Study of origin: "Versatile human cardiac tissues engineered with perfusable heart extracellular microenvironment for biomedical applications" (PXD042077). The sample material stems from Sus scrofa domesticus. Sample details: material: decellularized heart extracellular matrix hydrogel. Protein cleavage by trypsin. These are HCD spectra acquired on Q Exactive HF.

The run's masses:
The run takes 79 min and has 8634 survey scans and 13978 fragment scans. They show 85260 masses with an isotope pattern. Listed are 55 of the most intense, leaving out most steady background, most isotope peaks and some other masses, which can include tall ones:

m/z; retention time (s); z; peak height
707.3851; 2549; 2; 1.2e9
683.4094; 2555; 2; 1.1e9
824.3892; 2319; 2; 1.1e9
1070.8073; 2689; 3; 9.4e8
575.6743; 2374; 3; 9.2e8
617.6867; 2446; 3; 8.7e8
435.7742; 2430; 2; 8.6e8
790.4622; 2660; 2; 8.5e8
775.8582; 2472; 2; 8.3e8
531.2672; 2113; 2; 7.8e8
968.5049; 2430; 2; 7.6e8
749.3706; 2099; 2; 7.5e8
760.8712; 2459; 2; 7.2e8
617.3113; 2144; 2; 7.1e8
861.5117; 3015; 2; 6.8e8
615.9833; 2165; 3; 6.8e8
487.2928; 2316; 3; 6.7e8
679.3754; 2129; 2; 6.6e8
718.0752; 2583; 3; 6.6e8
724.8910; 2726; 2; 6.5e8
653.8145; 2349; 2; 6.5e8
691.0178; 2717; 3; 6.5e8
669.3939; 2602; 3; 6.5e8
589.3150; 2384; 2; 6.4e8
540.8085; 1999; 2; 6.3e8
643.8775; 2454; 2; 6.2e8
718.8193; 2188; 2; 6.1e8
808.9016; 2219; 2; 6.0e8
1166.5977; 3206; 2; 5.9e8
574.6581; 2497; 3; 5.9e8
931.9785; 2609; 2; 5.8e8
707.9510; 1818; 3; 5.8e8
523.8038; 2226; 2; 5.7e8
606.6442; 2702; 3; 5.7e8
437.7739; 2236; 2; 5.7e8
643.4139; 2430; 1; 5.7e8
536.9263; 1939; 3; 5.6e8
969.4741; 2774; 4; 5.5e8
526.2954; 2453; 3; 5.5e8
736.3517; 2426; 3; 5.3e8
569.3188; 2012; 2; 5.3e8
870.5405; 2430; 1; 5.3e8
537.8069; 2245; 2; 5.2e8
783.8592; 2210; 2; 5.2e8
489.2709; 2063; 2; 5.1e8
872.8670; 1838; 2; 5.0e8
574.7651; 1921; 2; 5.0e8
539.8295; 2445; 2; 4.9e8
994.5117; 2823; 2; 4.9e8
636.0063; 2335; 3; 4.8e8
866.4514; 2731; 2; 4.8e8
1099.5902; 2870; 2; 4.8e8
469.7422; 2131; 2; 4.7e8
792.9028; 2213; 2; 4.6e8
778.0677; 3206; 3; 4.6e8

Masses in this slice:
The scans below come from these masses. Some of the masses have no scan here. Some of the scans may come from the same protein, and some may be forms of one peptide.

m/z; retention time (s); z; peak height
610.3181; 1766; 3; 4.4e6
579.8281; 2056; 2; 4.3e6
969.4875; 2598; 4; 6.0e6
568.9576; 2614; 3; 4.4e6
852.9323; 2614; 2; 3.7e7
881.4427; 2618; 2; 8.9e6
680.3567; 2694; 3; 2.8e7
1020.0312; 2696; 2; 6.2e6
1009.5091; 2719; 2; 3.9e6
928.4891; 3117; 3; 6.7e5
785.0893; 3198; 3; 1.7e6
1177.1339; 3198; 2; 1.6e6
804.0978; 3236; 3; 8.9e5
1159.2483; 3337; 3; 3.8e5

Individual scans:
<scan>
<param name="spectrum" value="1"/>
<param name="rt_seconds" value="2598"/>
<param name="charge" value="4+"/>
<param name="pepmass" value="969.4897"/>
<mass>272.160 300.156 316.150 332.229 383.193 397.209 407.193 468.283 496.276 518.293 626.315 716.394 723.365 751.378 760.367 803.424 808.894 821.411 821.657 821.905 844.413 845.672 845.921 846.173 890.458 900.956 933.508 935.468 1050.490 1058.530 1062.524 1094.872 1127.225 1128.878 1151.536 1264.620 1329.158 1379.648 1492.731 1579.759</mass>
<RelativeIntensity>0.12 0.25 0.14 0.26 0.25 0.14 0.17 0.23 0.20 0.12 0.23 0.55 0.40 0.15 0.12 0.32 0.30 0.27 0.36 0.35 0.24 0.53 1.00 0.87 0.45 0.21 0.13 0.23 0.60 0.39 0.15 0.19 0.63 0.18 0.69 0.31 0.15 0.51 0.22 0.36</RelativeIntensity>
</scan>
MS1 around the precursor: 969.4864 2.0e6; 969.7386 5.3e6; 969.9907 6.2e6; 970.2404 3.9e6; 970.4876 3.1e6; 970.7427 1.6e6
Best hit: EGIPVPPPDTSKPLGPDDAIDALSLDLTC[Carbamidomethyl]SSPTADGKK [probable]
From: Calpastatin (CAST, P12675)
Matched peaks:
mz,ion
272.160,a3
300.156,b3
316.150,internal-SLD
332.229,y3
383.193,internal-LGPD
397.209,b4
407.193,internal-PPPD
468.283,a5
496.276,b5
518.293,y5
626.315,internal-PPDTSK
716.394,y7
803.424,y8
890.458,y9
1050.490,y10
1062.524,y31^3
1094.872,y32^3
1127.225,y33^3
1151.536,y11
1264.620,y12
1329.158,y26^2
1379.648,y13
1492.731,y14
1579.759,y15

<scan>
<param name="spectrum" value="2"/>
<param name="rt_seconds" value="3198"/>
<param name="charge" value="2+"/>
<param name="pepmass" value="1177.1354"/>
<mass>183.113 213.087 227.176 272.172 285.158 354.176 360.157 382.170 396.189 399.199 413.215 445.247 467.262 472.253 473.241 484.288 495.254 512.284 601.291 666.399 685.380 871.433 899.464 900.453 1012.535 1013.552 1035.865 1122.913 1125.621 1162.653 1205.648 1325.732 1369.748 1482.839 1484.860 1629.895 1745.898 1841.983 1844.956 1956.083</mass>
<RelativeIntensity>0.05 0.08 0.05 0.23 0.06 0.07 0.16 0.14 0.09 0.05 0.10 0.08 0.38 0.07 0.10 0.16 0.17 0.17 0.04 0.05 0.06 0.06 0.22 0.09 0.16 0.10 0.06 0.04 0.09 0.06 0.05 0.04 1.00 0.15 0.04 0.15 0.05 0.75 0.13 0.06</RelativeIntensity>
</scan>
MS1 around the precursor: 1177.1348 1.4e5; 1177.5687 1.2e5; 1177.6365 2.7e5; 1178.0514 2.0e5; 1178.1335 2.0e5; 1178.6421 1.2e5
Best hit: VGAGNLPDFLPFLLGQIEAEPR [secure]
From: Cullin associated and neddylation dissociated 2 (putative) (CAND2, A0A8D1LCC4)
Matched peaks:
mz,ion
213.087,internal-PD
227.176,internal-LL
272.172,y2
285.158,b4
360.157,internal-PDF
382.170,b5-NH3
399.199,b5
472.253,y4
473.241,internal-LPDF
484.288,a6
495.254,b6-NH3
512.284,b6
601.291,y5
685.380,y12^2
871.433,b9
899.464,y8
1012.535,y9
1125.621,y10
1369.748,y12
1482.839,y13
1629.895,y14
1841.983,y16

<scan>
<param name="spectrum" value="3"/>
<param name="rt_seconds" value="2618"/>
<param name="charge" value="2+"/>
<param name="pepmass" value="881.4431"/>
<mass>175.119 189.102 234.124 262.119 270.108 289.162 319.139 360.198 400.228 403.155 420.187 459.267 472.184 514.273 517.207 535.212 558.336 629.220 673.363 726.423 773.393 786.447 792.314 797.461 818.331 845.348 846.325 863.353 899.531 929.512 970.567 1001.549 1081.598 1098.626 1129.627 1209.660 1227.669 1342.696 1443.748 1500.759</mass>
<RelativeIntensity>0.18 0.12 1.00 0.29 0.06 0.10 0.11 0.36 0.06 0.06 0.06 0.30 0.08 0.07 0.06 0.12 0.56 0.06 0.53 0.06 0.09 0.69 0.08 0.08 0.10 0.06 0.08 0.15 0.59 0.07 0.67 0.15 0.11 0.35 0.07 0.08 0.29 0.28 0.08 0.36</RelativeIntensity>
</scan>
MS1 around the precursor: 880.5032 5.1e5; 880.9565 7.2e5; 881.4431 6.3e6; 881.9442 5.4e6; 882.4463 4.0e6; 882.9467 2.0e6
Best hit: [Carbamidomethyl]-GFGTDEQAIIDVVANR [uncertain]
From: Annexin (ANXA7, A0A8D1H0T0), if the peptide is right
Matched peaks:
mz,ion
175.119,y1
234.124,a2
262.119,b2
289.162,y2
319.139,b3
360.198,y3
420.187,b4
459.267,y4
517.207,b5-H2O
535.212,b5
558.336,y5
673.363,y6
786.447,y7
792.314,b7
845.348,b8-H2O
846.325,b8-NH3
863.353,b8
899.531,y8
970.567,y9
1081.598,y10-NH3
1098.626,y10
1209.660,y11-H2O
1227.669,y11
1342.696,y12
1443.748,y13
1500.759,y14

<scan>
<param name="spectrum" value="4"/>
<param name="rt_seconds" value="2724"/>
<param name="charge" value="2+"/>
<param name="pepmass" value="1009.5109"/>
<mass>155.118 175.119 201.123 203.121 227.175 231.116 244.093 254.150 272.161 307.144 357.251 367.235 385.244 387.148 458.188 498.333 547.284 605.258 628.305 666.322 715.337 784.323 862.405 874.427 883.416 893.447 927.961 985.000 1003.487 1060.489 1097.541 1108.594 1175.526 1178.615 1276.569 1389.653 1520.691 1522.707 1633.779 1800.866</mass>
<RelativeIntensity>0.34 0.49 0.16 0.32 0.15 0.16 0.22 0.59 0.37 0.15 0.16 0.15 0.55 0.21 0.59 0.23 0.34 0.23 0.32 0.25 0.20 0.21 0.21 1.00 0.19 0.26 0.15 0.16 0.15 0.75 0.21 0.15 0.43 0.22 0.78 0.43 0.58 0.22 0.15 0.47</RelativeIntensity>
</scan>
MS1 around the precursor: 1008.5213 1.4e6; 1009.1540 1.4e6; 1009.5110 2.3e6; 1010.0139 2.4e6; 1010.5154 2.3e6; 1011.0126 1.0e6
Best hit: ASILIMLTDGEPTEGVTDR [secure]
From: Inter-alpha-trypsin inhibitor heavy chain H1 (ITIH1, Q29052)
Matched peaks:
mz,ion
175.119,y1
201.123,internal-SI
227.175,internal-IL
254.150,b3-H2O
272.161,b3
357.251,a4
367.235,b4-H2O
385.244,b4
498.333,b5
547.284,y5
874.427,y8
1060.489,y10
1175.526,y11
1276.569,y12
1389.653,y13
1520.691,y14
1633.779,y15

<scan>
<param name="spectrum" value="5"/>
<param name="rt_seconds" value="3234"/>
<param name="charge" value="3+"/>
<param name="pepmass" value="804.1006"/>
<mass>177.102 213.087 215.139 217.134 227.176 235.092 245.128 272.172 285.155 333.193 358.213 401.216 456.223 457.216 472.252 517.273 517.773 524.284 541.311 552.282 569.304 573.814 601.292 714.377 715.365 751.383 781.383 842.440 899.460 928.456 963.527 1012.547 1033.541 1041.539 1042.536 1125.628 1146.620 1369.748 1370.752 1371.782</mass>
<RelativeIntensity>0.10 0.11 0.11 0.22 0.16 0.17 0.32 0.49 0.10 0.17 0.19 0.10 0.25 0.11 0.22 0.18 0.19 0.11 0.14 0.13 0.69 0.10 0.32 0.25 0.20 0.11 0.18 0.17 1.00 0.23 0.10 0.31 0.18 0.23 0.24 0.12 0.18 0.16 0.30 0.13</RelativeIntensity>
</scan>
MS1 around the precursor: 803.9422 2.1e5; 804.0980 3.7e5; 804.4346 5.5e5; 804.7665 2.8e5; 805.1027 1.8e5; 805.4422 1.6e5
Relative to scan 2, the neutral mass is about 57.02 Da heavier. The peaks in common include that scan's y2, y4, y5, y8, y9, y10 and y12. Shifted by that mass: that scan's b5 to 456.223, b6 to 569.304, b9 to 928.456.
Best hit: [Carbamidomethyl]-VGAGNLPDFLPFLLGQIEAEPR [favoured]
From: Cullin associated and neddylation dissociated 2 (putative) (CAND2, A0A8D1LCC4), if the peptide is right
Matched peaks:
mz,ion
213.087,internal-PD
217.134,internal-PF-CO
227.176,internal-LL
245.128,internal-PF
272.172,y2
285.155,b3
358.213,internal-FLP
401.216,y3
456.223,b5
472.252,y4
541.311,a6
552.282,b6-NH3
569.304,b6
601.292,y5
714.377,y6
781.383,b8
842.440,y7
899.460,y8
928.456,b9
1012.547,y9
1041.539,b10
1042.536,b10 iso1
1125.628,y10
1369.748,y12

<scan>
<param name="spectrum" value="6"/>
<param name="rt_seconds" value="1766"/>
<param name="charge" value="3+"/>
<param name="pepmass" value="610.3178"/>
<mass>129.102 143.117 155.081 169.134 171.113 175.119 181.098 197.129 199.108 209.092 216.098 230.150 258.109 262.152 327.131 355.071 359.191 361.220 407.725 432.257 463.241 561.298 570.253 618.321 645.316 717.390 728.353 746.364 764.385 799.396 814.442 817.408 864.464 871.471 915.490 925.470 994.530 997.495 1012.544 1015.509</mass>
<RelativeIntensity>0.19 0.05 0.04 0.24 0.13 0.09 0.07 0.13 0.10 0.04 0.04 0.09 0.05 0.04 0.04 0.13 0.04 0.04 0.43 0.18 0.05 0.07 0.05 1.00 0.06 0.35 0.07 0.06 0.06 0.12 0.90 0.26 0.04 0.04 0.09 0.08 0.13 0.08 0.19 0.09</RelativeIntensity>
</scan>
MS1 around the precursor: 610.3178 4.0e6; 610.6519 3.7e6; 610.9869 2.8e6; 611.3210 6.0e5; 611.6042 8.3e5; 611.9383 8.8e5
Best hit: TKESQATAPTPVGEAVSR [secure]
From: Calpastatin (CAST, P12675)
Matched peaks:
mz,ion
143.117,internal-AV-CO
169.134,internal-PV-CO
171.113,internal-AV
175.119,y1
181.098,internal-PT-H2O
197.129,internal-PV
199.108,internal-PT
216.098,internal-SQ
230.150,b2
258.109,internal-GEA
262.152,y2
359.191,b3
361.220,y3
407.725,y8^2
432.257,y4
561.298,y5
618.321,y6
645.316,b6
717.390,y7
728.353,b7-H2O
746.364,b7
799.396,b8-H2O
814.442,y8
817.408,b8
915.490,y9
994.530,y10-H2O
997.495,b10-H2O
1012.544,y10
1015.509,b10

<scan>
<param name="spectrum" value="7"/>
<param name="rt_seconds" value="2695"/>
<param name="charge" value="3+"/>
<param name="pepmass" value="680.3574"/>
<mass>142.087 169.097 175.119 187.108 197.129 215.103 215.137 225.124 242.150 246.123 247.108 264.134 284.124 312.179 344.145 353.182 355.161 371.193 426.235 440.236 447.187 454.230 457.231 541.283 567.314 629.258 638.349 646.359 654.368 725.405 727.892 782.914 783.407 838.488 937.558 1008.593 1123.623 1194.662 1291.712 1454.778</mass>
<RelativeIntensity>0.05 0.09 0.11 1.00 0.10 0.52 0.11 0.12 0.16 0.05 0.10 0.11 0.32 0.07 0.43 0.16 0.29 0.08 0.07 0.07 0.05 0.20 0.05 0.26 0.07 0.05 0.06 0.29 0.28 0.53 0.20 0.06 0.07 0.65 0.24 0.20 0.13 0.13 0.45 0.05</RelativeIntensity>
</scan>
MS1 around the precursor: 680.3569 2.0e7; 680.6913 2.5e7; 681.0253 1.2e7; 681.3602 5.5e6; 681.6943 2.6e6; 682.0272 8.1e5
Best hit: DVELQYPADAVLALTQHR [secure]
From: Inter-alpha-trypsin inhibitor heavy chain H1 (ITIH1, Q29052)
Matched peaks:
mz,ion
169.097,internal-PA
175.119,y1
187.108,a2
197.129,internal-LT-H2O
215.103,b2
215.137,internal-LT
242.150,internal-LQ
284.124,internal-PAD
312.179,y2
344.145,b3
353.182,internal-ELQ-H2O
355.161,internal-PADA
371.193,internal-ELQ
440.236,y3
447.187,internal-YPAD
454.230,internal-PADAV
457.231,b4
541.283,y4
567.314,internal-PADAVL
646.359,y12^2
654.368,y5
725.405,y6
727.892,y13^2
782.914,y14-H2O^2
783.407,y14-NH3^2
838.488,y7
937.558,y8
1008.593,y9
1123.623,y10
1194.662,y11
1291.712,y12
1454.778,y13

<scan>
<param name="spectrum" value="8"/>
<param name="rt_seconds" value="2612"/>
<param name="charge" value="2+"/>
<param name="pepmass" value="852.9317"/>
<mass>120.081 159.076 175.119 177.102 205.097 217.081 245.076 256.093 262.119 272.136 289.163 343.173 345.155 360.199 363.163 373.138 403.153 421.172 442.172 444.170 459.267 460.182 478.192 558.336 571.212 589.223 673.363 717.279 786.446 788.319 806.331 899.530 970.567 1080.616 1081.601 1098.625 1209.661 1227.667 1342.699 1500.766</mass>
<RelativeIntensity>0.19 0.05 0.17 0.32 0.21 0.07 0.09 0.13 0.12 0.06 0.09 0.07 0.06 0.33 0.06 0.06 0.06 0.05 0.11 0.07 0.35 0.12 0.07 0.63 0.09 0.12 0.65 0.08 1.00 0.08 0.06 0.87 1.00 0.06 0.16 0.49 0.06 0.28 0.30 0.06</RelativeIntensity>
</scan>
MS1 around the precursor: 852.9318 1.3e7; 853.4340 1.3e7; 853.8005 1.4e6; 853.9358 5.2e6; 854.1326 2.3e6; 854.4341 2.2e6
Best hit: GFGTDEQAIIDVVANR [secure]
From: Annexin (ANXA7, A0A8D1H0T0)
Matched peaks:
mz,ion
120.081,immonium F
159.076,internal-GT
175.119,y1
177.102,a2
205.097,b2
217.081,internal-TD
245.076,internal-DE
262.119,b3
272.136,y2-NH3
289.163,y2
343.173,y3-NH3
345.155,b4-H2O
360.199,y3
363.163,b4
373.138,internal-DEQ
421.172,internal-FGTD
444.170,internal-DEQA
459.267,y4
460.182,b5-H2O
478.192,b5
558.336,y5
589.223,b6-H2O
673.363,y6
717.279,b7-H2O
786.446,y7
788.319,b8-H2O
806.331,b8
899.530,y8
970.567,y9
1080.616,y10-H2O
1081.601,y10-NH3
1098.625,y10
1209.661,y11-H2O
1227.667,y11
1342.699,y12
1500.766,y14

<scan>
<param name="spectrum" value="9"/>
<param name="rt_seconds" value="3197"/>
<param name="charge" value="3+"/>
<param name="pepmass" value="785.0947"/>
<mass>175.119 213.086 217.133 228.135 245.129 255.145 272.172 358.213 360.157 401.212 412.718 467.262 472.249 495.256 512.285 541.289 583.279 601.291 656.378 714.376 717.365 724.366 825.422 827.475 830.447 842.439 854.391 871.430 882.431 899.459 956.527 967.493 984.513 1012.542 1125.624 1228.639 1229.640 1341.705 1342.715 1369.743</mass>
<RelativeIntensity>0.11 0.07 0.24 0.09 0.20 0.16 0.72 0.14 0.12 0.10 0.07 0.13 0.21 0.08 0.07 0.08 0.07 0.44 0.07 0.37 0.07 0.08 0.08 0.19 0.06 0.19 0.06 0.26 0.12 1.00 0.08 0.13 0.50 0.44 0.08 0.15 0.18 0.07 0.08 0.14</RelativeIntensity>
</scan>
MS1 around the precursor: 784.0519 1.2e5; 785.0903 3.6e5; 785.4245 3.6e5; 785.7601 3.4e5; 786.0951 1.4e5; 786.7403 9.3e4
The same neutral mass as scan 2, in a different charge state and at about the same time. Recurring here: scan 2's b9, y2, y4, y5, y8, y9, y10 and y12.
Best hit: VGAGNLPDFLPFLLGQIEAEPR [secure]
From: Cullin associated and neddylation dissociated 2 (putative) (CAND2, A0A8D1LCC4)
Matched peaks:
mz,ion
175.119,y1
213.086,internal-PD
217.133,internal-PF-CO
228.135,b3
245.129,internal-PF
255.145,y2-NH3
272.172,y2
358.213,internal-FLP
360.157,internal-PDF
401.212,y3
412.718,y7-H2O^2
472.249,y4
495.256,b6-NH3
512.285,b6
583.279,y5-H2O
601.291,y5
656.378,internal-PFLLGQ
714.376,y6
717.365,internal-PDFLPF
724.366,b8
825.422,y7-NH3
842.439,y7
854.391,b9-NH3
871.430,b9
882.431,y8-NH3
899.459,y8
967.493,b10-NH3
984.513,b10
1012.542,y9
1125.624,y10
1228.639,b12
1229.640,b12 iso1
1341.705,b13
1342.715,b13 iso1
1369.743,y12

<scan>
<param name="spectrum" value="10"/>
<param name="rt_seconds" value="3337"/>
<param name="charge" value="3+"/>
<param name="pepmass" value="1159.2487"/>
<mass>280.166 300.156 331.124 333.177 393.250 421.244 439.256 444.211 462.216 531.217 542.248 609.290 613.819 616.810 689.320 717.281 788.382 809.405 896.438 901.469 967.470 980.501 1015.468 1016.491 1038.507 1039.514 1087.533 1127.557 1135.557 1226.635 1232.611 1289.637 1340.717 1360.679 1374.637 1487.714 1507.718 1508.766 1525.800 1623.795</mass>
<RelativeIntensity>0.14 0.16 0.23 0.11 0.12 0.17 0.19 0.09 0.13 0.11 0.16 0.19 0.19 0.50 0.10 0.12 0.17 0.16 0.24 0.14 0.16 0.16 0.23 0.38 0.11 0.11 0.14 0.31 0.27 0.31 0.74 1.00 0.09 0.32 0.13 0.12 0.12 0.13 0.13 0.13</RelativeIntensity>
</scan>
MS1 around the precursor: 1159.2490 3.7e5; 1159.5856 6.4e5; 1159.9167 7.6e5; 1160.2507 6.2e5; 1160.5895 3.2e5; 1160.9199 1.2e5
Best hit: EPVLPLSEDFVLDALSQDFAGPPAASSLFEDAK [secure]
From: Calpastatin (CAST, P12675)
Matched peaks:
mz,ion
300.156,internal-LDA
331.124,internal-SQD
333.177,y3
421.244,b4-H2O
439.256,b4
444.211,y4-H2O
462.216,y4
542.248,internal-PLSED
609.290,y5
616.810,y12^2
809.405,y7
896.438,y8
967.470,y9
980.501,b9
1038.507,y10
1039.514,y10 iso1
1127.557,b10
1135.557,y11
1226.635,b11
1232.611,y12
1289.637,y13
1360.679,y14
1507.718,y15
1525.800,b14

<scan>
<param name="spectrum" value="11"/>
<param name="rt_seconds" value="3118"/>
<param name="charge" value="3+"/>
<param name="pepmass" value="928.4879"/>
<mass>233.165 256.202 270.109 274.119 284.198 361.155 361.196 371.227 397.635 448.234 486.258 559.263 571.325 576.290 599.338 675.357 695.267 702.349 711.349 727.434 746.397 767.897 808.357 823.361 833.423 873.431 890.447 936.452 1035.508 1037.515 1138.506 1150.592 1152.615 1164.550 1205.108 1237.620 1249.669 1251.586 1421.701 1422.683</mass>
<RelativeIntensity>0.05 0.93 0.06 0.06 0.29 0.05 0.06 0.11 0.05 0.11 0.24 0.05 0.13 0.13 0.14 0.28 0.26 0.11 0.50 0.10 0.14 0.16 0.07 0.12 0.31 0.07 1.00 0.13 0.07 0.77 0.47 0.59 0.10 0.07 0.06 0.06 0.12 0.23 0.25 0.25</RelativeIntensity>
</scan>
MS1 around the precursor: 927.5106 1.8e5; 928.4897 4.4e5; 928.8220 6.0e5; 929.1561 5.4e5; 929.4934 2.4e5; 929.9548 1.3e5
Best hit: [Carbamidomethyl]-ILSDLKPGDYFDLVLFGSAVQSWR [favoured]
From: Inter-alpha-trypsin inhibitor heavy chain H1 (ITIH1, Q29052), if the peptide is right
Matched peaks:
mz,ion
256.202,a2
270.109,internal-PGD
274.119,internal-SW
284.198,b2
361.196,y2
371.227,b3
448.234,y3
486.258,b4
559.263,y4-NH3
576.290,y4
599.338,b5
675.357,y5
695.267,internal-PGDYFD
702.349,b12-H2O^2
711.349,b12^2
727.434,b6
746.397,y6
767.897,b13^2
833.423,y7
873.431,y8-NH3
890.447,y8
1037.515,y9
1150.592,y10
1249.669,y11
1421.701,b12

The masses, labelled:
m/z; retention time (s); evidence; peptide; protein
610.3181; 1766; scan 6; TKESQATAPTPVGEAVSR; CAST
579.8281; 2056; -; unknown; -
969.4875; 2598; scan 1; EGIPVPPPDTSKPLGPDDAIDALSLDLTC[Carbamidomethyl]SSPTADGKK; CAST
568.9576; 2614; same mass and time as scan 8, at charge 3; GFGTDEQAIIDVVANR; ANXA7
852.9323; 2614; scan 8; GFGTDEQAIIDVVANR; ANXA7
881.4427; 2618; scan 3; [Carbamidomethyl]-GFGTDEQAIIDVVANR (uncertain); ANXA7, if the peptide is right
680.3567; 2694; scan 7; DVELQYPADAVLALTQHR; ITIH1
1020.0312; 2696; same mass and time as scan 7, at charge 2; DVELQYPADAVLALTQHR; ITIH1
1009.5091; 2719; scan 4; ASILIMLTDGEPTEGVTDR; ITIH1
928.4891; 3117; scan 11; [Carbamidomethyl]-ILSDLKPGDYFDLVLFGSAVQSWR (uncertain); ITIH1, if the peptide is right
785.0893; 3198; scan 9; VGAGNLPDFLPFLLGQIEAEPR; CAND2
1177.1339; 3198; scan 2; VGAGNLPDFLPFLLGQIEAEPR; CAND2
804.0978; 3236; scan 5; [Carbamidomethyl]-VGAGNLPDFLPFLLGQIEAEPR (uncertain); CAND2, if the peptide is right
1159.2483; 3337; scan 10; EPVLPLSEDFVLDALSQDFAGPPAASSLFEDAK; CAST

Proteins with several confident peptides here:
- Scans 1, 6 and 10: 3 peptides of Calpastatin (CAST, P12675). These scans cover residues 214-251, 395-412 and 502-534 of its 713 residues.
- Scans 4 and 7: 2 peptides of Inter-alpha-trypsin inhibitor heavy chain H1 (ITIH1, Q29052). These scans cover residues 387-405 and 474-491 of its 902 residues. Scan 11 may belong here too.